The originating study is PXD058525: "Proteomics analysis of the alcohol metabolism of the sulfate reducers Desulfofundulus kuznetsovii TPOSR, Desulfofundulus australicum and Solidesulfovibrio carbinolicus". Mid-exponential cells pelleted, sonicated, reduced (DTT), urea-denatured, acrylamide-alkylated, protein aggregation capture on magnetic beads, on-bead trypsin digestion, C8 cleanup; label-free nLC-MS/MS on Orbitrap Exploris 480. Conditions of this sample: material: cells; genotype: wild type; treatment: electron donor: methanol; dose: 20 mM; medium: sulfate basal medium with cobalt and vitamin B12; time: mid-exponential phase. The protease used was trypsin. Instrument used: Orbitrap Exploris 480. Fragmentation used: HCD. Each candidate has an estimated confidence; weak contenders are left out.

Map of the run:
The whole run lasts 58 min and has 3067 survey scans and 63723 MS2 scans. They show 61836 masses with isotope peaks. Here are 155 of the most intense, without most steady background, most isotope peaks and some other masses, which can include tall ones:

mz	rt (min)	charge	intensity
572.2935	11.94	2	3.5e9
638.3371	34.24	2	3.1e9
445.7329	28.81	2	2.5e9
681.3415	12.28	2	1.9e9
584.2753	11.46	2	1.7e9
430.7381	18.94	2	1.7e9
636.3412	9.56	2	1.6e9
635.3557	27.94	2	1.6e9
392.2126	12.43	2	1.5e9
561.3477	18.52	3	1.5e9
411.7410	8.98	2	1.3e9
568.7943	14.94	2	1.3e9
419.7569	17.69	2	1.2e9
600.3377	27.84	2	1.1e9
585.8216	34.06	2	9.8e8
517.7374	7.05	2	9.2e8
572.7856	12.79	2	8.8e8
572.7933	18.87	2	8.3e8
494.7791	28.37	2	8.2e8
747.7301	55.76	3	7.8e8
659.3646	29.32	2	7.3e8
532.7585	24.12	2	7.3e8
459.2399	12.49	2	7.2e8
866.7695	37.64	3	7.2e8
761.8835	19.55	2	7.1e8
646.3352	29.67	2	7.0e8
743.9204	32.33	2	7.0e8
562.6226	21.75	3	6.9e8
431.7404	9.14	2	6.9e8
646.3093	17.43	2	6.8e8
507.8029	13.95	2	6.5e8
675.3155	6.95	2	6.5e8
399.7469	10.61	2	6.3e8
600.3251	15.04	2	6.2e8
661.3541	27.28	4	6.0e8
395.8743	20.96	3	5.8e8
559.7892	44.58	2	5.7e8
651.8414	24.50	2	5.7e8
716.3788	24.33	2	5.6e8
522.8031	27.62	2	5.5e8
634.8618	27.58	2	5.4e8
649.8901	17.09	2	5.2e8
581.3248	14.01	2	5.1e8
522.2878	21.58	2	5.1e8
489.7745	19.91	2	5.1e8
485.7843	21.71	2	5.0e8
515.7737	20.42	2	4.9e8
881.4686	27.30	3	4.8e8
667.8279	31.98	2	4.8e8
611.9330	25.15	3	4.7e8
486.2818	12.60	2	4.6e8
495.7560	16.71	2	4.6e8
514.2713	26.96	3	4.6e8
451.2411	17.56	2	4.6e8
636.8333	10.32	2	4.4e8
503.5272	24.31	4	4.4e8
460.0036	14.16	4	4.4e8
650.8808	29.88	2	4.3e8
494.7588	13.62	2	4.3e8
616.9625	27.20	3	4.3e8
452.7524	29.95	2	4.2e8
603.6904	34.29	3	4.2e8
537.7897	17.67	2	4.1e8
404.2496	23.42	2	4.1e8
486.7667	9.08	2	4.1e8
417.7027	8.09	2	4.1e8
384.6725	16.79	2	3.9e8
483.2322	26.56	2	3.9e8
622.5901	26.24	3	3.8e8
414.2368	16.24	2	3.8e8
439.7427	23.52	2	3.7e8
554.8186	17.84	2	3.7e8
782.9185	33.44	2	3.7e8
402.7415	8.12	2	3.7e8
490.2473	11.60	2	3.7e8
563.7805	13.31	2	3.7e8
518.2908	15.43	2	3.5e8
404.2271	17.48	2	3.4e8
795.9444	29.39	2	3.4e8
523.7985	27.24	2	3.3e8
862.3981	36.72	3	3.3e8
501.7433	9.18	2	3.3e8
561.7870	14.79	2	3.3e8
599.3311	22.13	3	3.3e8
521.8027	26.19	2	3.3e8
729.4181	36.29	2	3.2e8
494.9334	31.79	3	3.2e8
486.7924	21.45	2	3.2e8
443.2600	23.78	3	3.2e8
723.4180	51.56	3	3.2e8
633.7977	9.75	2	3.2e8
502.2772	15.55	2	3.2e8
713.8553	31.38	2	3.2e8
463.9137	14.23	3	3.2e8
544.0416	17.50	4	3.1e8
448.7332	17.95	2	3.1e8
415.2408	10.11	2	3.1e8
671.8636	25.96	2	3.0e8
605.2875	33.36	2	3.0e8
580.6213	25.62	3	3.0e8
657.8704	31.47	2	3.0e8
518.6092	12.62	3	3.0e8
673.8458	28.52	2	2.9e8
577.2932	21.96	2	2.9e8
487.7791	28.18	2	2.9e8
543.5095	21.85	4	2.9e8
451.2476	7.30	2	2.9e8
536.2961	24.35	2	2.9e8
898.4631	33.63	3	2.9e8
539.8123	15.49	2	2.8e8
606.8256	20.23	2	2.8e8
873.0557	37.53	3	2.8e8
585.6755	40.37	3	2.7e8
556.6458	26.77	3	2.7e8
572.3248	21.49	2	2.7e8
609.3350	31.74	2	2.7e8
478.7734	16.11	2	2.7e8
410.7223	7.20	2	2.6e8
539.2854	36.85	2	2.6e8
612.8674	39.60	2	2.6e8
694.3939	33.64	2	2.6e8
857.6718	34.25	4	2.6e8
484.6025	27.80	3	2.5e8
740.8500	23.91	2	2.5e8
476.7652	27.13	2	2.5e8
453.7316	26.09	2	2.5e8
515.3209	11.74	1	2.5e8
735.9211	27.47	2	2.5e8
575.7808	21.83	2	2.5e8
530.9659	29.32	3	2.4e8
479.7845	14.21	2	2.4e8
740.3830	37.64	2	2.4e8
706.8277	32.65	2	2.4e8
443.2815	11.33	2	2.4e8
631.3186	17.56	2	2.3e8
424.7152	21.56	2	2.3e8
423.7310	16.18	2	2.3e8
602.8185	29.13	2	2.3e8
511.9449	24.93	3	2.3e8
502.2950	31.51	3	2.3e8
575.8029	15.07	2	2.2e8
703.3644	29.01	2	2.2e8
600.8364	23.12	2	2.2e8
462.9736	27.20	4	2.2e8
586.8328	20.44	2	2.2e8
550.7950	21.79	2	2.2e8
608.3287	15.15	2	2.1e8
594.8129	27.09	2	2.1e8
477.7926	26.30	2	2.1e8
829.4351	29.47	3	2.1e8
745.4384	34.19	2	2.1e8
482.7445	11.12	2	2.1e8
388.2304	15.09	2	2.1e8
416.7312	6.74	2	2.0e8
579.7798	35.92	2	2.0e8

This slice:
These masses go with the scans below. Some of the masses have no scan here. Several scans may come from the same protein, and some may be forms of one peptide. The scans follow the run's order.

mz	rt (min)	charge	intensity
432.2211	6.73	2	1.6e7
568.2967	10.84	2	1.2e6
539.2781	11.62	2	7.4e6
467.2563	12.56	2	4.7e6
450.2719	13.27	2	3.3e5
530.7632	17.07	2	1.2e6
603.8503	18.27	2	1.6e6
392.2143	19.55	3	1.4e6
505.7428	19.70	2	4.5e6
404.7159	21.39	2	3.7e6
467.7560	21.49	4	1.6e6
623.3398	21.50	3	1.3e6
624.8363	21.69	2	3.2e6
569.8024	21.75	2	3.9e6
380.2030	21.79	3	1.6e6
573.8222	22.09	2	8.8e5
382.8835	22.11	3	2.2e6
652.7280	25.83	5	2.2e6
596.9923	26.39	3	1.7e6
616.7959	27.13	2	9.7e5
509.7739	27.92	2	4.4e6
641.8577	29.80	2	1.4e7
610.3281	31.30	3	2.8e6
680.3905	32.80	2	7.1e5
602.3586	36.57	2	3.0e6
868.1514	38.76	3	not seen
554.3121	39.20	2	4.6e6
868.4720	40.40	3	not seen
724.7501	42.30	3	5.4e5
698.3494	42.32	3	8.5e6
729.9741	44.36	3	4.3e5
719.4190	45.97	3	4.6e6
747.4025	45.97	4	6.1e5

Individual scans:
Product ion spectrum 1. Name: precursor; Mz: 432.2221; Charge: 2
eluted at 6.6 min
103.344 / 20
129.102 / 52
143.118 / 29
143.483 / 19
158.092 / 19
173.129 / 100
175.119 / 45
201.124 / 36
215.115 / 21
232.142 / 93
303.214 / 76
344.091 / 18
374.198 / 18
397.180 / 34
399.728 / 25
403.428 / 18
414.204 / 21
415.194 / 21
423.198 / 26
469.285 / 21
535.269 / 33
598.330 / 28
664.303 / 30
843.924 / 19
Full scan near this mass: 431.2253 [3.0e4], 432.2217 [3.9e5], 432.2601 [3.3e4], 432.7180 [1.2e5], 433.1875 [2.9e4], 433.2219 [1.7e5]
Leading candidate: none found

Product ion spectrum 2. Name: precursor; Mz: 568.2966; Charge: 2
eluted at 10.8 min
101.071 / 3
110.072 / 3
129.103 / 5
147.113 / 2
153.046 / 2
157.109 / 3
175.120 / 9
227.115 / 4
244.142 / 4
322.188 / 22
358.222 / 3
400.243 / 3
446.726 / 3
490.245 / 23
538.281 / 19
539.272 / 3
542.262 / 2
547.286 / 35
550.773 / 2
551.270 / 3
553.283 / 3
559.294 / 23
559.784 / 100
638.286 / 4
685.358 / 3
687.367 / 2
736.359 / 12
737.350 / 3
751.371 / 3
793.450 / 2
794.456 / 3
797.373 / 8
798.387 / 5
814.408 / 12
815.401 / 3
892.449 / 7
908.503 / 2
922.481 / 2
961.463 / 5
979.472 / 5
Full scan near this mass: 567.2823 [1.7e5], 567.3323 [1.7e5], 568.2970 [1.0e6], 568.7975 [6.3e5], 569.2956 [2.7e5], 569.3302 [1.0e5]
Leading candidate: SRRPMGEFR
Assignment confidence: 0.98
From: Pyridine nucleotide-disulfide oxidoreductase (C3Y92_19830, A0A4P6HQF6, Solidesulfovibrio carbinolicus)
Fragment annotation: {"y1-H2O": 157.11, "y1": 175.12, "b2-NH3": 227.12, "b2": 244.14, "y2": 322.19, "b3": 400.24, "y7 2+": 446.73, "y4-H2O": 490.25, "prec-H2O 2+": 559.29, "prec-NH3 2+": 559.78, "b6": 685.36, "y6": 736.36, "b7-NH3": 797.37, "b7": 814.41, "y7": 892.45, "b8": 961.46}

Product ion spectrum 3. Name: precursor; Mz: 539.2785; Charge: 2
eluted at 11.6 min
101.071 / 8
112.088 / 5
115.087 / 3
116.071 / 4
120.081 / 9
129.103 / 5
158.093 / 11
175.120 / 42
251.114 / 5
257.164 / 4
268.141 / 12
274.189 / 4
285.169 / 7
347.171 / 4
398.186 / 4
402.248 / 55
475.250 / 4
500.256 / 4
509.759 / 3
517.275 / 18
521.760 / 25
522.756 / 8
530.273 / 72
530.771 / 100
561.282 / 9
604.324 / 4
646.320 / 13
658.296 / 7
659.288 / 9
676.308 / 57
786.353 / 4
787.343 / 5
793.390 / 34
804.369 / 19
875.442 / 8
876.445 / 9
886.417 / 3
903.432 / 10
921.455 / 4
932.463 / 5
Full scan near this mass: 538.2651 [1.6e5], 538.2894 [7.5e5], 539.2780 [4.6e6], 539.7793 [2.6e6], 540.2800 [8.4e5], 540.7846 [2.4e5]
Leading candidate: QRFEDQVR
Assignment confidence: 0.99
From: Lysine--tRNA ligase (lysS, A0A4P6HML2, Solidesulfovibrio carbinolicus)
Fragment annotation: {"a1": 101.07, "immonium R-NH3": 112.09, "immonium F": 120.08, "y1-NH3": 158.09, "y1": 175.12, "y2-NH3": 257.16, "b2-NH3": 268.14, "y2": 274.19, "b2": 285.17, "y3": 402.25, "y7 2+": 475.25, "y4": 517.28, "prec-H2O 2+": 530.27, "prec-NH3 2+": 530.77, "b4": 561.28, "y5": 646.32, "b5-H2O": 658.30, "b5-NH3": 659.29, "b5": 676.31, "b6-H2O": 786.35, "b6-NH3": 787.34, "y6": 793.39, "b6": 804.37, "a7": 875.44, "a7 isotope": 876.45, "b7-NH3": 886.42, "b7": 903.43, "y7-NH3": 932.46}

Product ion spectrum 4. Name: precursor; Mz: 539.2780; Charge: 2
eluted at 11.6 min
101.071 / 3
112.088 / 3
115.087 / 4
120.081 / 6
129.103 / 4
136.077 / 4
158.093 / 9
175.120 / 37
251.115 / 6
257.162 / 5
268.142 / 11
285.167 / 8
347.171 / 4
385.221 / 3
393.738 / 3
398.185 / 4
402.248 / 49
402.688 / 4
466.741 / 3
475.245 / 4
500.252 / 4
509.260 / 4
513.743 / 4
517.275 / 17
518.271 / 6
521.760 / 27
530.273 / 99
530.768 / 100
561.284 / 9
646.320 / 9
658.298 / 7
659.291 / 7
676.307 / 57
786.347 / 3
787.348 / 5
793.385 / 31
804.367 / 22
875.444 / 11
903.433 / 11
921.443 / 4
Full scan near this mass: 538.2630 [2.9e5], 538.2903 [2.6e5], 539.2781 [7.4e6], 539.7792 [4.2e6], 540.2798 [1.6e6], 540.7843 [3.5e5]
Same precursor as scan 3 and at about the same time. Shared peaks include that scan's b6, b7, y1, y3, y4, y5, y6 and y7 2+.
Leading candidate: QRFEDQVR
Assignment confidence: 0.99
From: Lysine--tRNA ligase (lysS, A0A4P6HML2, Solidesulfovibrio carbinolicus)
Fragment annotation: {"a1": 101.07, "immonium R-NH3": 112.09, "immonium F": 120.08, "y1-NH3": 158.09, "y1": 175.12, "y2-NH3": 257.16, "b2-NH3": 268.14, "b2": 285.17, "y3-NH3": 385.22, "y3": 402.25, "b6 2+": 402.69, "y7-NH3 2+": 466.74, "y7 2+": 475.25, "y4-NH3": 500.25, "y4": 517.28, "prec-H2O 2+": 530.27, "prec-NH3 2+": 530.77, "b4": 561.28, "y5": 646.32, "b5-H2O": 658.30, "b5-NH3": 659.29, "b5": 676.31, "b6-H2O": 786.35, "b6-NH3": 787.35, "y6": 793.39, "b6": 804.37, "a7": 875.44, "b7": 903.43}

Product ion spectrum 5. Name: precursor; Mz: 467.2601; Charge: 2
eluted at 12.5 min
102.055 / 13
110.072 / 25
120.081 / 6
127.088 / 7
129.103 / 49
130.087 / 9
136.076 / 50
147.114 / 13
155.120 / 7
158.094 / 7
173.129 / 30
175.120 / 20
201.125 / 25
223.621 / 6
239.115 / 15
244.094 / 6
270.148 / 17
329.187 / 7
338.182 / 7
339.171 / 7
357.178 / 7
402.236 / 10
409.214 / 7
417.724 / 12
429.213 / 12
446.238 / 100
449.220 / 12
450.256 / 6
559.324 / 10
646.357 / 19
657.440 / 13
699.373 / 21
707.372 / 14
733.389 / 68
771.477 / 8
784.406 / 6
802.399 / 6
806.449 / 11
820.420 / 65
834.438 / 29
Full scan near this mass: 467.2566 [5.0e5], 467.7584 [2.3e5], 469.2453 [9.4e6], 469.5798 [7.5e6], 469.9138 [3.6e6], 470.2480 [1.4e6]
Leading candidate: ISSSIPSSR
Assignment confidence: 0.90
From: Pyridine nucleotide-disulfide oxidoreductase (C3Y92_19830, A0A4P6HQF6, Solidesulfovibrio carbinolicus)
Fragment annotation: {"y1-NH3": 158.09, "a2": 173.13, "y1": 175.12, "b2": 201.13, "y4 2+": 223.62, "b3-H2O": 270.15, "b4-H2O": 357.18, "y4-NH3": 429.21, "y4": 446.24, "y5": 559.32, "y6": 646.36, "y7": 733.39, "y8": 820.42}

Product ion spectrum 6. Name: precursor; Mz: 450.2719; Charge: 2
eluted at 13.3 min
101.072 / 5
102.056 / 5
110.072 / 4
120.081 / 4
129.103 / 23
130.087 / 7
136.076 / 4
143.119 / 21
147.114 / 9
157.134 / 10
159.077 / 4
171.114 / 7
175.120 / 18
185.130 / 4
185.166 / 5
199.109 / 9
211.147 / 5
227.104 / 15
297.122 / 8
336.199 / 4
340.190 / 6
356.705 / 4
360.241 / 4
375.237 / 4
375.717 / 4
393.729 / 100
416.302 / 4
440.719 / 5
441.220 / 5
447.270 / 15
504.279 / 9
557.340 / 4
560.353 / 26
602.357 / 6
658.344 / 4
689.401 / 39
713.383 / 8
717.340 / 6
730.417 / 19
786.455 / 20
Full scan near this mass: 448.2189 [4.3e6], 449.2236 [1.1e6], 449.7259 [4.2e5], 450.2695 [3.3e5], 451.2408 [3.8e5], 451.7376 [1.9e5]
Leading candidate: LPELSGKR
Assignment confidence: 0.99
From: Pyridine nucleotide-disulfide oxidoreductase (C3Y92_19830, A0A4P6HQF6, Solidesulfovibrio carbinolicus)
Fragment annotation: {"immonium E": 102.06, "y1": 175.12, "int. PE-CO": 199.11, "b2": 211.15, "int. PE": 227.10, "y6-H2O 2+": 336.20, "b3": 340.19, "y3": 360.24, "y7 2+": 393.73, "y4": 447.27, "y5": 560.35, "y6": 689.40, "y7": 786.46}

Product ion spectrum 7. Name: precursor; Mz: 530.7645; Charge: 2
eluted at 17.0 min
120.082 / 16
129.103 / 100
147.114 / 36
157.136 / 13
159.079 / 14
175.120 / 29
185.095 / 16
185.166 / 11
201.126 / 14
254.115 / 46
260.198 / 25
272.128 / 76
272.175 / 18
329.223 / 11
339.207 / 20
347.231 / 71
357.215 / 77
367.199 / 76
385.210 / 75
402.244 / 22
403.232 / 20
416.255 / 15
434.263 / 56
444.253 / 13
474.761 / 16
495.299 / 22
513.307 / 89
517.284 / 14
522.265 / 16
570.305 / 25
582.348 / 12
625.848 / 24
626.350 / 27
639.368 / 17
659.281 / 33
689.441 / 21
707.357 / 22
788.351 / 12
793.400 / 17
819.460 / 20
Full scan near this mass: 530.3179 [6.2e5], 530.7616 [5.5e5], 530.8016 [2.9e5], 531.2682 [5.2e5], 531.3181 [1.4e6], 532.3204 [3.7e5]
Against scan 4, the neutral mass is about 17.03 Da lighter. The peaks in common include that scan's y1 and y3. Shifted by that mass: scan 4's b5 to 659.28.
Leading candidate: [Gln->pyro-Glu]-QRFEDQVR
Assignment confidence: 0.80
From: Lysine--tRNA ligase (lysS, A0A4P6HML2, Solidesulfovibrio carbinolicus), if the peptide is right
Fragment annotation: {"immonium F": 120.08, "y1": 175.12, "y3": 402.24, "b5": 659.28}

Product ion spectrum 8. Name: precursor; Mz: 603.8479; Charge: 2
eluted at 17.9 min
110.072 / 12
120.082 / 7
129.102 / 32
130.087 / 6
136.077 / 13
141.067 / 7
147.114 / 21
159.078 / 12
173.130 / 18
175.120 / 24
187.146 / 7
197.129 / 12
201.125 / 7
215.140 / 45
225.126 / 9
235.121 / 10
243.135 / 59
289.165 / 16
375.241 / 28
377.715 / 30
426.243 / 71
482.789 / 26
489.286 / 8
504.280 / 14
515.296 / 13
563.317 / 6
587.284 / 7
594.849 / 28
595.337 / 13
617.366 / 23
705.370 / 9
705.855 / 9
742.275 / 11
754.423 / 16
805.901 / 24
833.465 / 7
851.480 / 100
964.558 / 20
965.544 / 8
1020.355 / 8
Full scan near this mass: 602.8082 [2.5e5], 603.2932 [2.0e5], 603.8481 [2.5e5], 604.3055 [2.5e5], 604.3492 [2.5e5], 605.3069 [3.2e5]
Leading candidate: EILPHIQTQK
Assignment confidence: 0.99
From: Pyridine nucleotide-disulfide oxidoreductase (C3Y92_19830, A0A4P6HQF6, Solidesulfovibrio carbinolicus)
Fragment annotation: {"immonium H": 110.07, "y1-H2O": 129.10, "y1-NH3": 130.09, "y1": 147.11, "a2": 215.14, "b2-H2O": 225.13, "int. PH": 235.12, "b2": 243.14, "y6 2+": 377.72, "y7 2+": 426.24, "y8 2+": 482.79, "y4": 504.28, "prec-H2O 2+": 594.85, "prec-NH3 2+": 595.34, "y5": 617.37, "int. PHIQTQ": 705.37, "y6": 754.42, "y7-H2O": 833.47, "y7": 851.48, "y8": 964.56}

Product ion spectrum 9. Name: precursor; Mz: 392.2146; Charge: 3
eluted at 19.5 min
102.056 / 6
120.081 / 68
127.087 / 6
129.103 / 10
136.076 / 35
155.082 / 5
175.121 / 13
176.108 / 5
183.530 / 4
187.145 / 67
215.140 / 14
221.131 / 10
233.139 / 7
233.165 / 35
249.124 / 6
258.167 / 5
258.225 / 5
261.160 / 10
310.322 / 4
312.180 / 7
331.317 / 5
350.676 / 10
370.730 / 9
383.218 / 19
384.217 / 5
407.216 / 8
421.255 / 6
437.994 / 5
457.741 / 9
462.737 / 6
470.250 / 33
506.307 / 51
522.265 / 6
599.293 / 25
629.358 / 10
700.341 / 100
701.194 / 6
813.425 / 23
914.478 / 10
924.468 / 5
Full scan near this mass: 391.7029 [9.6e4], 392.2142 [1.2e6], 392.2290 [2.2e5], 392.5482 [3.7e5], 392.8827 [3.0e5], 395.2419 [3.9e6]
Leading candidate: IFTITESAHR
Assignment confidence: 0.99
From: SAM-dependent methyltransferase (C3Y92_16825, A0A4P6HNI2, Solidesulfovibrio carbinolicus)
Fragment annotation: {"immonium E": 102.06, "immonium F": 120.08, "y1": 175.12, "int. TI-CO": 187.15, "int. TI": 215.14, "int. FT-CO": 221.13, "a2": 233.17, "int. FT": 249.12, "b2": 261.16, "y2": 312.18, "y6 2+": 350.68, "y3": 383.22, "y7 2+": 407.22, "y8 2+": 457.74, "y4": 470.25, "y9-H2O 2+": 522.27, "y5": 599.29, "y6": 700.34, "y7": 813.43, "y8": 914.48}

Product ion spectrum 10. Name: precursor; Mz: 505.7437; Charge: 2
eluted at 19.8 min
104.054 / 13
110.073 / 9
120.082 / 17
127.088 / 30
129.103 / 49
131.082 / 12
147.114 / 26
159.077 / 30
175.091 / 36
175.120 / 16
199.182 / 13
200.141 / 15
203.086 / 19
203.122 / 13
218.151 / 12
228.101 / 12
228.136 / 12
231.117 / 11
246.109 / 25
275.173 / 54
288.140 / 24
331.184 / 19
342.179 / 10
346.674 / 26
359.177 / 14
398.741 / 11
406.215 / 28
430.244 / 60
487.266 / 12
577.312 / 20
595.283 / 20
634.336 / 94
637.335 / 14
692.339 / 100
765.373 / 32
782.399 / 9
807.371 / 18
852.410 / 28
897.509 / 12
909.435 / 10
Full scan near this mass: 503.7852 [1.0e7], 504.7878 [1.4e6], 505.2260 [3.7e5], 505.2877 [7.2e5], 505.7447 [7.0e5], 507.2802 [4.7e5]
Leading candidate: TGSMGFPGTR
Assignment confidence: 0.99
From: Pyridine nucleotide-disulfide oxidoreductase (C3Y92_19830, A0A4P6HQF6, Solidesulfovibrio carbinolicus)
Fragment annotation: {"immonium M": 104.05, "immonium F": 120.08, "a2": 131.08, "b2": 159.08, "y1": 175.12, "b3-H2O": 228.10, "b3": 246.11, "y4": 430.24, "y5": 577.31, "y6": 634.34, "y7": 765.37, "y8": 852.41, "y9": 909.44}

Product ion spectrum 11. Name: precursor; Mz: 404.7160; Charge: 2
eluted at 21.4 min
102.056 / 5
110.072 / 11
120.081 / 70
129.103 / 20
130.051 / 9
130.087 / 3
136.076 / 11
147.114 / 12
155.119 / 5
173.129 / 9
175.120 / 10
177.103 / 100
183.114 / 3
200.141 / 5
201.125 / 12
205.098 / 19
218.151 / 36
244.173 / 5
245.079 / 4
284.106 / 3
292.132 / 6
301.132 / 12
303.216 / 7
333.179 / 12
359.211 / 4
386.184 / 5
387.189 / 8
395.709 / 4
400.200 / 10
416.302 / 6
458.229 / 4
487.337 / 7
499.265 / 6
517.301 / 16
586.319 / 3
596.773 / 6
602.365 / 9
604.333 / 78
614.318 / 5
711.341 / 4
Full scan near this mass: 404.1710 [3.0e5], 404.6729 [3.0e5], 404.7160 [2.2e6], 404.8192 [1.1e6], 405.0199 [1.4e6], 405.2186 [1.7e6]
Leading candidate: GFSLADAK
Assignment confidence: 0.99
From: Pyridine nucleotide-disulfide oxidoreductase (C3Y92_19830, A0A4P6HQF6, Solidesulfovibrio carbinolicus)
Fragment annotation: {"immonium F": 120.08, "y1-H2O": 129.10, "y1-NH3": 130.09, "y1": 147.11, "a2": 177.10, "y2-H2O": 200.14, "y2-NH3": 201.13, "b2": 205.10, "y2": 218.15, "b3": 292.13, "y3": 333.18, "y4-NH3": 387.19, "prec-H2O 2+": 395.71, "y5": 517.30, "y6-H2O": 586.32, "y6": 604.33}
Probably co-isolated: IDRNPLDGHATDLDAIKR (5+, m/z 404.82): y1 175.12, y2 303.22, y3 416.30, y4 487.34, b4 499.27, y5 602.37

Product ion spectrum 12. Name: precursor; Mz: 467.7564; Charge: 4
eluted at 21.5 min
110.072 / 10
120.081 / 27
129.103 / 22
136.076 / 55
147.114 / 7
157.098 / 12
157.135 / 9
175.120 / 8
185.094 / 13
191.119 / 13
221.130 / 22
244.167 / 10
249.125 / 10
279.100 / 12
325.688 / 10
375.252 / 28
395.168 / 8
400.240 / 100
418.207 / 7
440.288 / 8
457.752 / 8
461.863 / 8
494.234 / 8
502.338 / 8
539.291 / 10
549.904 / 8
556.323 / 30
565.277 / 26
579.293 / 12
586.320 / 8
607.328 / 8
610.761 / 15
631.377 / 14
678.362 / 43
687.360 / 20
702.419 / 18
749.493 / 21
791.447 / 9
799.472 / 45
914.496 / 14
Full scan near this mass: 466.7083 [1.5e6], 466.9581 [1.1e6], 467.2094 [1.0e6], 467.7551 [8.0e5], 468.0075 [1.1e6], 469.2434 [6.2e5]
Leading candidate: LAGHEAVIYDPAEKLGGK
Assignment confidence: 0.99
From: Pyridine nucleotide-disulfide oxidoreductase (C3Y92_19830, A0A4P6HQF6, Solidesulfovibrio carbinolicus)
Fragment annotation: {"immonium H": 110.07, "y1-H2O": 129.10, "immonium Y": 136.08, "y1": 147.11, "a2": 157.14, "int. YD": 279.10, "int. AGHE": 395.17, "y8 2+": 400.24, "y9 2+": 457.75, "y5": 502.34, "y10 2+": 539.29, "b6": 579.29, "y6": 631.38, "b7": 678.36, "y7": 702.42, "b8": 791.45, "y8": 799.47, "y9": 914.50}

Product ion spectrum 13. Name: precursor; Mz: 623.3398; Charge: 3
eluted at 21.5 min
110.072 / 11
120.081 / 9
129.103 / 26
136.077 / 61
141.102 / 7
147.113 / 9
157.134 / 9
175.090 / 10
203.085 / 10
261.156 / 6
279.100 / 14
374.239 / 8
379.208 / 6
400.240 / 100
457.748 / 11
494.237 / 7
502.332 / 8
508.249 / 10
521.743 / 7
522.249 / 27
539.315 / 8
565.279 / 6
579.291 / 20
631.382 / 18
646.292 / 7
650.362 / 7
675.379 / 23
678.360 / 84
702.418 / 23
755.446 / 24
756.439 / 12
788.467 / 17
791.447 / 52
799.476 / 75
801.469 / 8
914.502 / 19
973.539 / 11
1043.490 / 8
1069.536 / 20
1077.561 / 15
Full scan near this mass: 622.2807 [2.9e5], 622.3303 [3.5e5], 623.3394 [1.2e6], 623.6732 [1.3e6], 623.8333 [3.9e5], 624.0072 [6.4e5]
The same neutral mass as scan 12, at another charge and at about the same time. Shared peaks include scan 12's y1, y5, y6, y7, y8, y8 2+, y9 and y9 2+.
Leading candidate: LAGHEAVIYDPAEKLGGK
Assignment confidence: 0.99
From: Pyridine nucleotide-disulfide oxidoreductase (C3Y92_19830, A0A4P6HQF6, Solidesulfovibrio carbinolicus)
Fragment annotation: {"immonium H": 110.07, "y1-H2O": 129.10, "immonium Y": 136.08, "y1": 147.11, "a2": 157.13, "y3": 261.16, "int. YD": 279.10, "y4": 374.24, "b4": 379.21, "y8 2+": 400.24, "y9 2+": 457.75, "y5": 502.33, "b5": 508.25, "b6": 579.29, "y6": 631.38, "a7": 650.36, "b7": 678.36, "y7": 702.42, "b8": 791.45, "y8": 799.48, "y9": 914.50, "b10": 1069.54, "y10": 1077.56}

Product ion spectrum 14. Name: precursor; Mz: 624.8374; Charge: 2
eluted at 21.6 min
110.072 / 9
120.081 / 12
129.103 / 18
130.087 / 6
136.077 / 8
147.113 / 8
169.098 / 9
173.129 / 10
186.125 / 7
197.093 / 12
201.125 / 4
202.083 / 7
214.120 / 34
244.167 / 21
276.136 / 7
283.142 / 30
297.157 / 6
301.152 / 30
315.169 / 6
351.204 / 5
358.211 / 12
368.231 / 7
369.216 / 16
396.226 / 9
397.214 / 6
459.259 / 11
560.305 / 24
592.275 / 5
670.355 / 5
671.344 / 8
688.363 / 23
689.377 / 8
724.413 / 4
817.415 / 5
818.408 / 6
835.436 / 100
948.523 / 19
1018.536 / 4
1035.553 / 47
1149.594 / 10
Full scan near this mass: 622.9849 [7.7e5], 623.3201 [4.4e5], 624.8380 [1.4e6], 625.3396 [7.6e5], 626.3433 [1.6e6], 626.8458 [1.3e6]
Leading candidate: VNSIFQTTNPK
Assignment confidence: 0.99
From: Pyridine nucleotide-disulfide oxidoreductase (C3Y92_19830, A0A4P6HQF6, Solidesulfovibrio carbinolicus)
Fragment annotation: {"immonium F": 120.08, "y1-H2O": 129.10, "y1-NH3": 130.09, "y1": 147.11, "int. SI-CO": 173.13, "a2": 186.13, "b2-NH3": 197.09, "int. SI": 201.13, "int. NS": 202.08, "b2": 214.12, "y2": 244.17, "int. FQ": 276.14, "b3-H2O": 283.14, "int. NSI-H2O": 297.16, "b3": 301.15, "int. NSI": 315.17, "y3": 358.21, "b4-H2O": 396.23, "b4-NH3": 397.21, "y4": 459.26, "y5": 560.31, "y6-H2O": 670.36, "y6": 688.36, "y7-NH3": 818.41, "y7": 835.44, "y8": 948.52, "y9": 1035.55, "y10": 1149.59}

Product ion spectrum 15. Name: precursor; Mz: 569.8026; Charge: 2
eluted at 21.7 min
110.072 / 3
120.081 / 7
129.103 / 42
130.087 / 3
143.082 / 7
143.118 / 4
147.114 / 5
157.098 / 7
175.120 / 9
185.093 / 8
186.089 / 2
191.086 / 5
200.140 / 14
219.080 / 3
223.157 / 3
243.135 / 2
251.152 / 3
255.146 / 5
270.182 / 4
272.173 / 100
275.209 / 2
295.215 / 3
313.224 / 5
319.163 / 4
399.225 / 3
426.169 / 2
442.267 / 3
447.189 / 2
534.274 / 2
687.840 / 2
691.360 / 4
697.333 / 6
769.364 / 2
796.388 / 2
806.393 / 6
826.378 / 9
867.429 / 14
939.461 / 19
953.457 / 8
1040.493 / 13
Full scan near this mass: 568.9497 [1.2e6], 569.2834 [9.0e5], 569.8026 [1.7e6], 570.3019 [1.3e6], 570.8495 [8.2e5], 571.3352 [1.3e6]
Leading candidate: AKLEYFDPR
Assignment confidence: 0.99
From: Pyridine nucleotide-disulfide oxidoreductase (C3Y92_19830, A0A4P6HQF6, Solidesulfovibrio carbinolicus)
Fragment annotation: {"immonium F": 120.08, "y1": 175.12, "b2": 200.14, "int. LE": 243.14, "y2-NH3": 255.15, "y2": 272.17, "b3-H2O": 295.22, "b3": 313.22, "int. YFD": 426.17, "b4": 442.27, "y4": 534.27, "y5": 697.33, "y6": 826.38, "b7": 867.43, "y7": 939.46}

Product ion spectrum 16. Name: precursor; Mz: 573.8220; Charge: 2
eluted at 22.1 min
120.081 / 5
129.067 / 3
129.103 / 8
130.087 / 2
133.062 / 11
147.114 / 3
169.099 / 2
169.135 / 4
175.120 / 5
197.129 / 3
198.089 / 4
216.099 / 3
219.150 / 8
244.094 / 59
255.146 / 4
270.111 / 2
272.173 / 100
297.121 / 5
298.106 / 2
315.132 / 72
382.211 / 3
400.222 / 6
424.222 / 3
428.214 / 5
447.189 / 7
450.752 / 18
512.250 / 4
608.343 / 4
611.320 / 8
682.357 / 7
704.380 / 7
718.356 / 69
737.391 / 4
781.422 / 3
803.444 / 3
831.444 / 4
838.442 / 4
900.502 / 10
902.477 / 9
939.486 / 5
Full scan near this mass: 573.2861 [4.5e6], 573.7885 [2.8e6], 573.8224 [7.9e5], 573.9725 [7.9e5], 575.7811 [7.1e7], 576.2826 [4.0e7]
Leading candidate: FVPVWENKK
Assignment confidence: 0.90
From: Pyridine nucleotide-disulfide oxidoreductase (C3Y92_19830, A0A4P6HQF6, Solidesulfovibrio carbinolicus)
Fragment annotation: {"immonium F": 120.08, "y1-H2O": 129.10, "y1-NH3": 130.09, "y1": 147.11, "a2": 219.15, "y7 2+": 450.75, "y5": 704.38, "y6": 803.44, "y7": 900.50}
Probably co-isolated: DGKPNVAVTTEALYNK (3+, m/z 573.97): y3 424.22, b5 512.25, y5 608.34, b6 611.32, b7 682.36, y6 737.39, b8 781.42, y7 838.44, y8 939.49

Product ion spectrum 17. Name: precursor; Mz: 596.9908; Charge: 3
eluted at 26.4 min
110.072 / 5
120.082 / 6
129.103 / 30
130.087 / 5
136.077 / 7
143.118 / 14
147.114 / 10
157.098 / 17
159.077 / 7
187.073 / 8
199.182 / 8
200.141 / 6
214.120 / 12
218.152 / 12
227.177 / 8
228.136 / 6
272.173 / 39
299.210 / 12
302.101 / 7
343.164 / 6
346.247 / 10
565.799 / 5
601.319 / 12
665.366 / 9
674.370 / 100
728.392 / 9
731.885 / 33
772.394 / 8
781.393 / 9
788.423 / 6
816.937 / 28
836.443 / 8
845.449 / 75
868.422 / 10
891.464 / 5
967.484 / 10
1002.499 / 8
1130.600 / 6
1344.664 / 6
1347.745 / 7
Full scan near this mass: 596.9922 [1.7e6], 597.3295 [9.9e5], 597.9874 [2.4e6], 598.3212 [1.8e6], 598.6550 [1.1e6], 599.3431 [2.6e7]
Leading candidate: VGGIDPEIIRDYDKAK
Assignment confidence: 0.99
From: Lysine--tRNA ligase (lysS, A0A4P6HML2, Solidesulfovibrio carbinolicus)
Fragment annotation: {"a2": 129.10, "y1-NH3": 130.09, "immonium Y": 136.08, "y1": 147.11, "b2": 157.10, "int. II-CO": 199.18, "y2-H2O": 200.14, "b3": 214.12, "y2": 218.15, "int. II": 227.18, "int. GGI": 228.14, "int. GGID": 343.16, "y3": 346.25, "y11-H2O 2+": 665.37, "y11 2+": 674.37, "y12 2+": 731.89, "y13 2+": 788.42, "y14 2+": 816.94, "y15-H2O 2+": 836.44, "y15 2+": 845.45, "y11": 1347.75}

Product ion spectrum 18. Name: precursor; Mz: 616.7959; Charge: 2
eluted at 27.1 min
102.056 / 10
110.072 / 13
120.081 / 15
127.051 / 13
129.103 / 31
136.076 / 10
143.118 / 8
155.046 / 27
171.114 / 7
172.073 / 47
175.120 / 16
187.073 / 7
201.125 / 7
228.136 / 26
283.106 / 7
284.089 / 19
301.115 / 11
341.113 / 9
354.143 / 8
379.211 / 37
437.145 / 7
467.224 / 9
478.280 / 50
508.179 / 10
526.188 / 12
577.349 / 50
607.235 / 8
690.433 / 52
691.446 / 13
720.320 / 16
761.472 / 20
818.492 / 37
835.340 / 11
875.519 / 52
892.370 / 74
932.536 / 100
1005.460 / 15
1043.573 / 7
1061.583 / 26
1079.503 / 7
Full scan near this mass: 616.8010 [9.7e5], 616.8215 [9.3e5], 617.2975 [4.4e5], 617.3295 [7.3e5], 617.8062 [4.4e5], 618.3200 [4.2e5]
Leading candidate: GGLIGDLDDSDR
Assignment confidence: 0.99
From: Pyridine nucleotide-disulfide oxidoreductase (C3Y92_19830, A0A4P6HQF6, Solidesulfovibrio carbinolicus)
Fragment annotation: {"y1": 175.12, "b3": 228.14, "y5": 607.24, "y6": 720.32, "y7": 835.34, "y8": 892.37, "y9": 1005.46}
Probably co-isolated: GNEGGGALVVGFR (2+, m/z 616.83): b2 172.07, b3 301.12, y3 379.21, y4 478.28, y5 577.35, y6 690.43, y7 761.47, y8 818.49, y9 875.52, y10 932.54, y11 1061.58

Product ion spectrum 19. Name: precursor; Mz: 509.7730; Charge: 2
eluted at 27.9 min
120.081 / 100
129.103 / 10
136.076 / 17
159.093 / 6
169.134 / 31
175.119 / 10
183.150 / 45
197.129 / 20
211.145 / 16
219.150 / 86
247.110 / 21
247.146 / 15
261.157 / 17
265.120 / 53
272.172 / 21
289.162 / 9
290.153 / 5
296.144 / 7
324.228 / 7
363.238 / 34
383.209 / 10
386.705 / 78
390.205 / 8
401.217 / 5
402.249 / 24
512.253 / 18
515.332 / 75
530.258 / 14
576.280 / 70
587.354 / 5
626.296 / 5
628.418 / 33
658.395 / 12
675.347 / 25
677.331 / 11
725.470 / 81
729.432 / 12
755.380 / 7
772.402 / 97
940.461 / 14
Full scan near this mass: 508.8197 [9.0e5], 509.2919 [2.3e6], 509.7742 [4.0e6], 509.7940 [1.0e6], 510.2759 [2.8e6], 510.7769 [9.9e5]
Relative to scan 16, this peptide measures about 128.10 Da lighter. Shifted by that mass, divided by the ion's charge: that scan's y5 to 576.28 (y4 here), y6 to 675.35 (y5 here), y7 to 772.40 (y6 here), y7 2+ to 386.71 (y6 2+ here).
Leading candidate: FVPVWENK
Assignment confidence: 0.99
From: Pyridine nucleotide-disulfide oxidoreductase (C3Y92_19830, A0A4P6HQF6, Solidesulfovibrio carbinolicus)
Fragment annotation: {"immonium F": 120.08, "y1-H2O": 129.10, "immonium W": 159.09, "int. VP-CO": 169.13, "int. VP": 197.13, "a2": 219.15, "b2": 247.15, "y2": 261.16, "int. PVW": 383.21, "y6 2+": 386.71, "y3": 390.21, "int. PVWE": 512.25, "y4": 576.28, "int. PVWEN": 626.30, "y5": 675.35, "y6-NH3": 755.38, "y6": 772.40}
Probably co-isolated: EYPILLNR (2+, m/z 509.29): y1 175.12, y2 289.16, y3 402.25, y4 515.33, y5 628.42, y6 725.47

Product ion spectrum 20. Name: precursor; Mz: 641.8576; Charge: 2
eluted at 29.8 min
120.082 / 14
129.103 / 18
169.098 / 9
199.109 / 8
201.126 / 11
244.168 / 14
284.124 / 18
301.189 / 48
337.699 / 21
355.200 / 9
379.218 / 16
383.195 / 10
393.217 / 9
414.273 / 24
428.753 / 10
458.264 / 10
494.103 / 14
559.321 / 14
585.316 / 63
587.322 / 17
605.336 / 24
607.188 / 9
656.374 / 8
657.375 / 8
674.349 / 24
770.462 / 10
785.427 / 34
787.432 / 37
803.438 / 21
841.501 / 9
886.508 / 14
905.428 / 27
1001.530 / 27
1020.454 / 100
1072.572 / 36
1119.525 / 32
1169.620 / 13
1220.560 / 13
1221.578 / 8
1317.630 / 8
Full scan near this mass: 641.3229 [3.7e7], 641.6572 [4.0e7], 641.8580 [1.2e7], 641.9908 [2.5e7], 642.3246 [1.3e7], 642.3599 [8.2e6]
Leading candidate: IPADVLDAEIAR
Assignment confidence: 0.99
From: Pyridine nucleotide-disulfide oxidoreductase (C3Y92_19830, A0A4P6HQF6, Solidesulfovibrio carbinolicus)
Fragment annotation: {"int. PAD": 284.12, "int. PADV": 383.20, "y5": 559.32, "y11 2+": 585.32, "y6": 674.35, "y7": 787.43, "y8": 886.51, "y9": 1001.53, "y10": 1072.57, "y11": 1169.62}

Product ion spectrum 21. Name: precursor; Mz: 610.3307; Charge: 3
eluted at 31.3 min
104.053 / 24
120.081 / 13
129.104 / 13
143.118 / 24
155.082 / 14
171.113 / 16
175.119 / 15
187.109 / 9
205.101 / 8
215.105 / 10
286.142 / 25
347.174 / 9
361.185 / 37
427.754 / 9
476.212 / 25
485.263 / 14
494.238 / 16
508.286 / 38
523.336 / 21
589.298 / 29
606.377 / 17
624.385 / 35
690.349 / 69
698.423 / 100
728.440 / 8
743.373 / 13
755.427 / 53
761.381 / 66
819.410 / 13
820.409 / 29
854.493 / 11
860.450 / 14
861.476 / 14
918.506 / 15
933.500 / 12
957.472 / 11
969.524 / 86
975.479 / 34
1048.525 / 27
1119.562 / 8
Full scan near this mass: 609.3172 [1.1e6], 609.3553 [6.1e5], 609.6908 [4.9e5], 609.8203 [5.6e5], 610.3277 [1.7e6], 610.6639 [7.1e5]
Leading candidate: GRPVITMVDVATLDGER
Assignment confidence: 0.99
From: Uncharacterized protein (C3Y92_04685, A0A4P6HJ28, Solidesulfovibrio carbinolicus)
Fragment annotation: {"immonium M": 104.05, "int. VA-CO": 143.12, "int. VA": 171.11, "y1": 175.12, "int. VD-CO": 187.11, "int. VD": 215.11, "int. DVA": 286.14, "y3": 361.19, "b8 2+": 427.75, "y4": 476.21, "b9 2+": 485.26, "b5": 523.34, "y5": 589.30, "b6-H2O": 606.38, "b6": 624.39, "y6": 690.35, "y7-H2O": 743.37, "b7": 755.43, "y7": 761.38, "b16-NH3 2+": 819.41, "b8": 854.49, "y8": 860.45, "y9-H2O": 957.47, "b9": 969.52, "y9": 975.48}

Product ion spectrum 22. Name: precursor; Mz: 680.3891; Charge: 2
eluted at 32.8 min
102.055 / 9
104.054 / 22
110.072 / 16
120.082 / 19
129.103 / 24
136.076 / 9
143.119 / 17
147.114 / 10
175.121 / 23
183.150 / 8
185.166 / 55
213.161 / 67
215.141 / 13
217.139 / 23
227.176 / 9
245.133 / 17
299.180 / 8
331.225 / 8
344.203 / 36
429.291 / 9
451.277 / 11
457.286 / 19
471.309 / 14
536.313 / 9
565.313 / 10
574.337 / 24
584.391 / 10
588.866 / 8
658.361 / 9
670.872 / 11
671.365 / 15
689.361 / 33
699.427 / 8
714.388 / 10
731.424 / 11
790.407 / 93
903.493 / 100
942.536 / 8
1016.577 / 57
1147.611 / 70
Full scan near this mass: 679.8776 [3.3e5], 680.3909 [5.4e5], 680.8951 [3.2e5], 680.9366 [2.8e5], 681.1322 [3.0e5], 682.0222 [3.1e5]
Leading candidate: LVMLLTDQASIR
Assignment confidence: 0.99
From: Lysine--tRNA ligase (lysS, A0A4P6HML2, Solidesulfovibrio carbinolicus)
Fragment annotation: {"immonium M": 104.05, "y1": 175.12, "a2": 185.17, "b2": 213.16, "int. LT": 215.14, "int. ML-CO": 217.14, "int. LL": 227.18, "int. ML": 245.13, "b3": 344.20, "a4": 429.29, "b4": 457.29, "y10-H2O 2+": 565.31, "y5": 574.34, "y6": 689.36, "y7": 790.41, "y8": 903.49, "y9": 1016.58, "y10": 1147.61}

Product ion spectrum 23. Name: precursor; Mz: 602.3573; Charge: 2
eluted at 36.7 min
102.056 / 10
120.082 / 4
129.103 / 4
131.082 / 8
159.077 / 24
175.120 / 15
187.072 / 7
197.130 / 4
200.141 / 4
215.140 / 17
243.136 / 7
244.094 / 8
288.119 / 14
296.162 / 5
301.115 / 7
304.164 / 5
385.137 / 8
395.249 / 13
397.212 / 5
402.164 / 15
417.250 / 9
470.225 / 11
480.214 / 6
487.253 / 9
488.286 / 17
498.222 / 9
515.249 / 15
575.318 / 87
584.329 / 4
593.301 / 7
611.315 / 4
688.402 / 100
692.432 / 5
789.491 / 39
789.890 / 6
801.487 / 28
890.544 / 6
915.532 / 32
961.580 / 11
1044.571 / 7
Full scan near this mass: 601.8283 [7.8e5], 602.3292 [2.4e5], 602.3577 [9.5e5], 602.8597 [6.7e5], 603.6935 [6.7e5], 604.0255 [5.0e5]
Leading candidate: ELATPALTFLK
Assignment confidence: 0.90
From: Pyridine nucleotide-disulfide oxidoreductase (C3Y92_19830, A0A4P6HQF6, Solidesulfovibrio carbinolicus)
Fragment annotation: {"a1": 102.06, "immonium F": 120.08, "y1-H2O": 129.10, "a2": 215.14, "b2": 243.14, "b3-H2O": 296.16, "y7 2+": 395.25, "b4-H2O": 397.21, "y6": 692.43, "y7": 789.49, "y8": 890.54, "y9": 961.58}

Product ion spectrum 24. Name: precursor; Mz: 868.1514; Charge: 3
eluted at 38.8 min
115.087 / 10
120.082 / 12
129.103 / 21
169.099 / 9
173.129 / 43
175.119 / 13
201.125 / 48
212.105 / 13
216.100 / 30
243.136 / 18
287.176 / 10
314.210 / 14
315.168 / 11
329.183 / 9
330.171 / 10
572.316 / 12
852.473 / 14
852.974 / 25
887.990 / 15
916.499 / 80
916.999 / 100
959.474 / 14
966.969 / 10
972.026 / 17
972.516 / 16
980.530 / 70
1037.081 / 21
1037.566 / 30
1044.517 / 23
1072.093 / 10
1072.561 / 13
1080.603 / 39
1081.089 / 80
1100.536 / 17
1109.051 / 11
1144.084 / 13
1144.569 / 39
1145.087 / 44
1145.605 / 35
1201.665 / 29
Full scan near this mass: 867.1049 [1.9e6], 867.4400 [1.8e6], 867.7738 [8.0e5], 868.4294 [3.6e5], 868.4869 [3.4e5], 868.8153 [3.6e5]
Leading candidate: TVLESLQGATVNFVPRPPASYSLR
Assignment confidence: 0.90
From: Uncharacterized protein (C3Y92_04685, A0A4P6HJ28, Solidesulfovibrio carbinolicus)
Fragment annotation: {"immonium F": 120.08, "int. PA": 169.10, "a2": 173.13, "y1": 175.12, "b2": 201.13, "int. LE": 243.14, "b3": 314.21, "int. TVN": 315.17, "int. SLQ": 329.18, "int. LES": 330.17, "y10 2+": 572.32, "y15 2+": 852.47, "y15 2+ isotope": 852.97, "y16 2+": 887.99, "y17 2+": 916.50, "y17 2+ isotope": 917.00, "y18-NH3 2+": 972.03, "y18 2+": 980.53, "y19 2+": 1037.08, "y20-NH3 2+": 1072.09, "y20 2+": 1080.60, "y21 2+": 1145.09, "y22 2+": 1201.67}

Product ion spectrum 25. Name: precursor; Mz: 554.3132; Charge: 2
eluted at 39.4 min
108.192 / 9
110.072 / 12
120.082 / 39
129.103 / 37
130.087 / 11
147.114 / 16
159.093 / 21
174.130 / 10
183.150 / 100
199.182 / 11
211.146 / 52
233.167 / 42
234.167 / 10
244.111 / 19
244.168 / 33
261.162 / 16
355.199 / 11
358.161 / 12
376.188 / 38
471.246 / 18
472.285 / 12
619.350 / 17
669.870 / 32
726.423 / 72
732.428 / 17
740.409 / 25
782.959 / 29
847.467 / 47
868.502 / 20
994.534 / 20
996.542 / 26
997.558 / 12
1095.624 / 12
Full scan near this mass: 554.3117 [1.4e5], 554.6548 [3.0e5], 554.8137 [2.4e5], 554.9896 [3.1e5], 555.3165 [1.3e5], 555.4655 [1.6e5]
Leading candidate: LFDIFVEPK
Assignment confidence: 0.99
From: Lysine--tRNA ligase (lysS, A0A4P6HML2, Solidesulfovibrio carbinolicus)
Fragment annotation: {"immonium F": 120.08, "y1-H2O": 129.10, "y1-NH3": 130.09, "y1": 147.11, "a2": 233.17, "y2": 244.17, "b2": 261.16, "y3-H2O": 355.20, "b3": 376.19, "y4": 472.29, "y5": 619.35, "y7": 847.47, "y8": 994.53}

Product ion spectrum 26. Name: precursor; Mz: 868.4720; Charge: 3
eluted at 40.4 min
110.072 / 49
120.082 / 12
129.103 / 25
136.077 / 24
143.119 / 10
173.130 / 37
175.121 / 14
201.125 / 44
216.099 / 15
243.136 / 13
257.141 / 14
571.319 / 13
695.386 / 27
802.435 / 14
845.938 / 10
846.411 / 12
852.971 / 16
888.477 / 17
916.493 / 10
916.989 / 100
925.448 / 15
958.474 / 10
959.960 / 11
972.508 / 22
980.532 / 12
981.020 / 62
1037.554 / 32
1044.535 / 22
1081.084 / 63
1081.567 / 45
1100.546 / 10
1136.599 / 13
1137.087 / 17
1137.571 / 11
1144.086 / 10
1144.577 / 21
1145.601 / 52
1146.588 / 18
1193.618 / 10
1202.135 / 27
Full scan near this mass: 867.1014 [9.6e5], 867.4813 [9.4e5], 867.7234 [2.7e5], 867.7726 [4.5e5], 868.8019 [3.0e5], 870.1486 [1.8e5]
Relative to scan 24, the neutral mass is about 0.96 Da heavier. The peaks in common include scan 24's b2 and y1. Shifted by that mass, divided by the ion's charge: that scan's y15 2+ to 852.97, y16 2+ to 888.48, y17 2+ to 916.99, y18 2+ to 981.02, y19 2+ to 1037.55.
Leading candidate: TVLESLQGATVN[Deamidated]FVPRPPASYSLR
Assignment confidence: 0.85
From: Uncharacterized protein (C3Y92_04685, A0A4P6HJ28, Solidesulfovibrio carbinolicus)
Fragment annotation: {"immonium F": 120.08, "immonium Y": 136.08, "a2": 173.13, "y1": 175.12, "b2": 201.13, "int. LE": 243.14, "y12 2+": 695.39, "y14 2+": 802.44, "y15 2+": 852.97, "y16 2+": 888.48, "y17 2+": 916.99, "y18-NH3 2+": 972.51, "y18 2+": 981.02, "y19 2+": 1037.55, "y20 2+": 1081.08, "y21-H2O 2+": 1136.60, "y21-NH3 2+": 1137.09, "y21 2+": 1145.60, "y22-NH3 2+": 1193.62, "y22 2+": 1202.14}

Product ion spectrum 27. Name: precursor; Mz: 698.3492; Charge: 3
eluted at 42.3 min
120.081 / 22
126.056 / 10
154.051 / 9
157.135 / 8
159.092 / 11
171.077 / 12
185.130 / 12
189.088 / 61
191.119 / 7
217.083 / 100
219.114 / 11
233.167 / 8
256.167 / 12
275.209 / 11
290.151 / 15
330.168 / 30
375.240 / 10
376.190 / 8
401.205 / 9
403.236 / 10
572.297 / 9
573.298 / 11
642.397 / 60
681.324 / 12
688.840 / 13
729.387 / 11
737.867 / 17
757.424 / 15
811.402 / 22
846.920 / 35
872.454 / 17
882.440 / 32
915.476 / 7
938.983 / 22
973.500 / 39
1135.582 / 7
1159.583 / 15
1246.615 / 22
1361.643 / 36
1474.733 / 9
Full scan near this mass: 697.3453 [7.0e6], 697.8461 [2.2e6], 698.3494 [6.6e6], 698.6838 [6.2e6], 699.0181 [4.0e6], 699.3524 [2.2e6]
Leading candidate: SELAAFIDSWTDDPNGVKK
Assignment confidence: 0.99
From: Uncharacterized protein (C3Y92_04685, A0A4P6HJ28, Solidesulfovibrio carbinolicus)
Fragment annotation: {"immonium F": 120.08, "int. LA-CO": 157.14, "immonium W": 159.09, "int. LA": 185.13, "a2": 189.09, "int. AF-CO": 191.12, "b2": 217.08, "int. AF": 219.11, "int. LAA": 256.17, "y2": 275.21, "int. AAF": 290.15, "b3": 330.17, "int. FID": 376.19, "b4": 401.21, "int. LAAF": 403.24, "y6": 642.40, "y12 2+": 681.32, "y13 2+": 737.87, "y7": 757.42, "y14 2+": 811.40, "y15 2+": 846.92, "y8": 872.45, "y16 2+": 882.44, "y17 2+": 938.98, "y9": 973.50, "y10": 1159.58, "y11": 1246.62, "y12": 1361.64, "y13": 1474.73}

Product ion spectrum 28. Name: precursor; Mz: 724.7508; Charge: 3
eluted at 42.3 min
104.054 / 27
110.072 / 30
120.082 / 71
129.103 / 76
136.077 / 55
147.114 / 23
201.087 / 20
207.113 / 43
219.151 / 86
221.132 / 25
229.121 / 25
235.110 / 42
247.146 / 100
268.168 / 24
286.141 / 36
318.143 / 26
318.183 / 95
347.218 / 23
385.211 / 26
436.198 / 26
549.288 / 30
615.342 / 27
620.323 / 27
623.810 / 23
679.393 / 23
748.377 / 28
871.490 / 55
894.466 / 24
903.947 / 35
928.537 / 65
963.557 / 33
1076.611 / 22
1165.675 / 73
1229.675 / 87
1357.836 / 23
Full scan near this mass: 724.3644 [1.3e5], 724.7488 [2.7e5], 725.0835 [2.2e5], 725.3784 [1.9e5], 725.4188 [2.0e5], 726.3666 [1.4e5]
Leading candidate: VFAIGDIVKPGLLTQAIGM[Oxidation]GR
Assignment confidence: 0.90
From: Pyridine nucleotide-disulfide oxidoreductase (C3Y92_19830, A0A4P6HQF6, Solidesulfovibrio carbinolicus)
Fragment annotation: {"immonium M": 104.05, "immonium F": 120.08, "a2": 219.15, "int. DI": 229.12, "b2": 247.15, "int. PGL": 268.17, "int. IGD": 286.14, "b3": 318.18, "int. GDIV": 385.21, "y4": 436.20, "y5": 549.29, "y12 2+": 615.34, "y6": 620.32, "y13 2+": 679.39, "y7": 748.38, "y17 2+": 871.49, "y19 2+": 963.56, "y12-CH4SO": 1165.68, "y12": 1229.68}

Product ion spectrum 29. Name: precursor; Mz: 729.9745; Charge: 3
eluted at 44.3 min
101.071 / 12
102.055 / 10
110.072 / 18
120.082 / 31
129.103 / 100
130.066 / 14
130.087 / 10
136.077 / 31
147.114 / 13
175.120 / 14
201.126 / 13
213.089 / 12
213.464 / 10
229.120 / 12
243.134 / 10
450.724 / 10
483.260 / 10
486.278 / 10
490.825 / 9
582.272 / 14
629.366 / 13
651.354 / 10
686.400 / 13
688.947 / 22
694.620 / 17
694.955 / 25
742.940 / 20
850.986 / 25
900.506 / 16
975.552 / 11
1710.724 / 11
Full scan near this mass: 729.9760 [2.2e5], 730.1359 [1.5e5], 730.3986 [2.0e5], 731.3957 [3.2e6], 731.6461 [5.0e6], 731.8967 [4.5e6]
Leading candidate: unknown

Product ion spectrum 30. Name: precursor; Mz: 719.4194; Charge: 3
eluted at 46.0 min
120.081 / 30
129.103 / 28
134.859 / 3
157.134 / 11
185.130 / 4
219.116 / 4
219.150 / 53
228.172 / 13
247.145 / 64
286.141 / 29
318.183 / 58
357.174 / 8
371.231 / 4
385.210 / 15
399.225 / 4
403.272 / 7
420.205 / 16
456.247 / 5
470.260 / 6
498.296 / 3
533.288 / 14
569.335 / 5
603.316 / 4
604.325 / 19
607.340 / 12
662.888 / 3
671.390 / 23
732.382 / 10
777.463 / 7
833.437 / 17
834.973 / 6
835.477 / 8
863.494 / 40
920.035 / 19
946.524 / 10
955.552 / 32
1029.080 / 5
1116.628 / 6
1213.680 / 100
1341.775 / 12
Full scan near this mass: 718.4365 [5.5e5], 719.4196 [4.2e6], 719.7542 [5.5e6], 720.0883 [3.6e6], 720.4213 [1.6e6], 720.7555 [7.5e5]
Against scan 28, the neutral mass is about 15.99 Da lighter. Shared peaks include that scan's b2 and b3. Moved by the same mass: scan 28's y4 to 420.21, y5 to 533.29, y6 to 604.33, y7 to 732.38, y12 to 1213.68.
Leading candidate: VFAIGDIVKPGLLTQAIGMGR
Assignment confidence: 0.99
From: Pyridine nucleotide-disulfide oxidoreductase (C3Y92_19830, A0A4P6HQF6, Solidesulfovibrio carbinolicus)
Fragment annotation: {"immonium F": 120.08, "int. AI-CO": 157.13, "int. AI": 185.13, "int. FA": 219.12, "a2": 219.15, "int. VK": 228.17, "b2": 247.15, "int. IGD": 286.14, "b3": 318.18, "int. GDIV": 385.21, "int. IGDI": 399.23, "y4": 420.21, "y5": 533.29, "b6": 603.32, "y6": 604.33, "y12 2+": 607.34, "y13 2+": 671.39, "y7": 732.38, "y15 2+": 777.46, "y8": 833.44, "y16 2+": 834.97, "y16 2+ isotope": 835.48, "y17 2+": 863.49, "y18 2+": 920.04, "y9": 946.52, "y19 2+": 955.55, "y20 2+": 1029.08, "y11": 1116.63, "y12": 1213.68, "y13": 1341.78}

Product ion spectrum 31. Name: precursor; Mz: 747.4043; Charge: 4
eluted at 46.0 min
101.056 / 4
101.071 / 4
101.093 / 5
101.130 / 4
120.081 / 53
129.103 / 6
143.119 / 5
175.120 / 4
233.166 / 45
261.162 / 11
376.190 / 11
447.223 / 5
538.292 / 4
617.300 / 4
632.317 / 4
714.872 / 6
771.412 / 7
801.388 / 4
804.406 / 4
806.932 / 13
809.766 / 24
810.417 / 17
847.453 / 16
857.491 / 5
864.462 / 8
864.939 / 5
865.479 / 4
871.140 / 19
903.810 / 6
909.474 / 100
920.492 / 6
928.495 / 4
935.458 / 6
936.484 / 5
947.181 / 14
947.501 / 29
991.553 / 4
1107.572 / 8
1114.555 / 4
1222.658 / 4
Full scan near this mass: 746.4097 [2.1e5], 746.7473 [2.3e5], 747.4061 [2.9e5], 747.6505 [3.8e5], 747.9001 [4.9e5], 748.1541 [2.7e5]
Leading candidate: FLDAIGRPELFDALANRDDWQLIAAR
Assignment confidence: 0.90
From: Pyridine nucleotide-disulfide oxidoreductase (C3Y92_19830, A0A4P6HQF6, Solidesulfovibrio carbinolicus)
Fragment annotation: {"immonium Q": 101.07, "immonium F": 120.08, "y1": 175.12, "a2": 233.17, "b2": 261.16, "b3": 376.19, "b4": 447.22, "y14 3+": 538.29, "y12 2+": 714.87, "y13 2+": 771.41, "y14 2+": 806.93, "y21 3+": 809.77, "y22 3+": 847.45, "y7": 857.49, "y15 2+": 864.46, "y23 3+": 871.14, "y24 3+": 909.47, "y25 3+": 947.18, "y19 2+": 1107.57}

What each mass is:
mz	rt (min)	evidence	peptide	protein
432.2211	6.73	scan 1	no label	-
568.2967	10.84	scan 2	SRRPMGEFR	Pyridine nucleotide-disulfide oxidoreductase (A0A4P6HQF6)
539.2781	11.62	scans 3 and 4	QRFEDQVR	lysS
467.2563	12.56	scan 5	ISSSIPSSR	Pyridine nucleotide-disulfide oxidoreductase (A0A4P6HQF6)
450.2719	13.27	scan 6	LPELSGKR	Pyridine nucleotide-disulfide oxidoreductase (A0A4P6HQF6)
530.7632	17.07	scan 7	[Gln->pyro-Glu]-QRFEDQVR (uncertain)	lysS, if the peptide is right
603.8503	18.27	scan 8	EILPHIQTQK	Pyridine nucleotide-disulfide oxidoreductase (A0A4P6HQF6)
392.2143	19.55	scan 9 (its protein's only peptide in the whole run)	IFTITESAHR	SAM-dependent methyltransferase (A0A4P6HNI2) (rests on one peptide)
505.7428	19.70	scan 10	TGSMGFPGTR	Pyridine nucleotide-disulfide oxidoreductase (A0A4P6HQF6)
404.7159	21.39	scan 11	GFSLADAK	Pyridine nucleotide-disulfide oxidoreductase (A0A4P6HQF6)
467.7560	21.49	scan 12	LAGHEAVIYDPAEKLGGK	Pyridine nucleotide-disulfide oxidoreductase (A0A4P6HQF6)
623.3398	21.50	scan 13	LAGHEAVIYDPAEKLGGK	Pyridine nucleotide-disulfide oxidoreductase (A0A4P6HQF6)
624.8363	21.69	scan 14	VNSIFQTTNPK	Pyridine nucleotide-disulfide oxidoreductase (A0A4P6HQF6)
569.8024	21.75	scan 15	AKLEYFDPR	Pyridine nucleotide-disulfide oxidoreductase (A0A4P6HQF6)
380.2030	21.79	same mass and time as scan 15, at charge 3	AKLEYFDPR	Pyridine nucleotide-disulfide oxidoreductase (A0A4P6HQF6)
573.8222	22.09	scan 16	FVPVWENKK	Pyridine nucleotide-disulfide oxidoreductase (A0A4P6HQF6)
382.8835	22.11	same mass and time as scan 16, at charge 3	FVPVWENKK	Pyridine nucleotide-disulfide oxidoreductase (A0A4P6HQF6)
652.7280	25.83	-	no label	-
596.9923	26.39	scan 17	VGGIDPEIIRDYDKAK	lysS
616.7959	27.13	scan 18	GGLIGDLDDSDR	Pyridine nucleotide-disulfide oxidoreductase (A0A4P6HQF6)
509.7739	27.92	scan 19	FVPVWENK	Pyridine nucleotide-disulfide oxidoreductase (A0A4P6HQF6)
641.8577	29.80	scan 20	IPADVLDAEIAR	Pyridine nucleotide-disulfide oxidoreductase (A0A4P6HQF6)
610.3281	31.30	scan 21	GRPVITMVDVATLDGER	Uncharacterized protein (A0A4P6HJ28)
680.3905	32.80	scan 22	LVMLLTDQASIR	lysS
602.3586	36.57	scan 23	ELATPALTFLK	Pyridine nucleotide-disulfide oxidoreductase (A0A4P6HQF6)
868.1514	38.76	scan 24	TVLESLQGATVNFVPRPPASYSLR	Uncharacterized protein (A0A4P6HJ28)
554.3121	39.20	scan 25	LFDIFVEPK	lysS
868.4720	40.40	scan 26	TVLESLQGATVN[Deamidated]FVPRPPASYSLR	Uncharacterized protein (A0A4P6HJ28)
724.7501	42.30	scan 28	VFAIGDIVKPGLLTQAIGM[Oxidation]GR	Pyridine nucleotide-disulfide oxidoreductase (A0A4P6HQF6)
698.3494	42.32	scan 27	SELAAFIDSWTDDPNGVKK	Uncharacterized protein (A0A4P6HJ28)
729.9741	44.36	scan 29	no label	-
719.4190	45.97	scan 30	VFAIGDIVKPGLLTQAIGMGR	Pyridine nucleotide-disulfide oxidoreductase (A0A4P6HQF6)
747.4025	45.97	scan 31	FLDAIGRPELFDALANRDDWQLIAAR	Pyridine nucleotide-disulfide oxidoreductase (A0A4P6HQF6)

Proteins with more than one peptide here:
- Scans 2, 5, 6, 8, 10, 11, 12, 13, 14, 15, 16, 18, 19, 20, 23, 28, 30 and 31: 16 peptides of Pyridine nucleotide-disulfide oxidoreductase (C3Y92_19830, A0A4P6HQF6, Solidesulfovibrio carbinolicus). These scans cover residues 71-80, 198-205, 224-249, 258-266, 277-288, 302-310, 395-402, 421-459, 462-471, 506-516, 631-662 and 690-698 of its 777 residues.
- Scans 3, 4, 17, 22 and 25: 4 peptides of Lysine--tRNA ligase (lysS, A0A4P6HML2, Solidesulfovibrio carbinolicus). These scans cover residues 357-372, 395-403, 458-465 and 502-513 of its 529 residues. Scan 7 may belong here too.
- Scans 21, 24, 26 and 27: 3 peptides of Uncharacterized protein (C3Y92_04685, A0A4P6HJ28, Solidesulfovibrio carbinolicus). These scans cover residues 2-20, 27-50 and 56-72 of its 144 residues.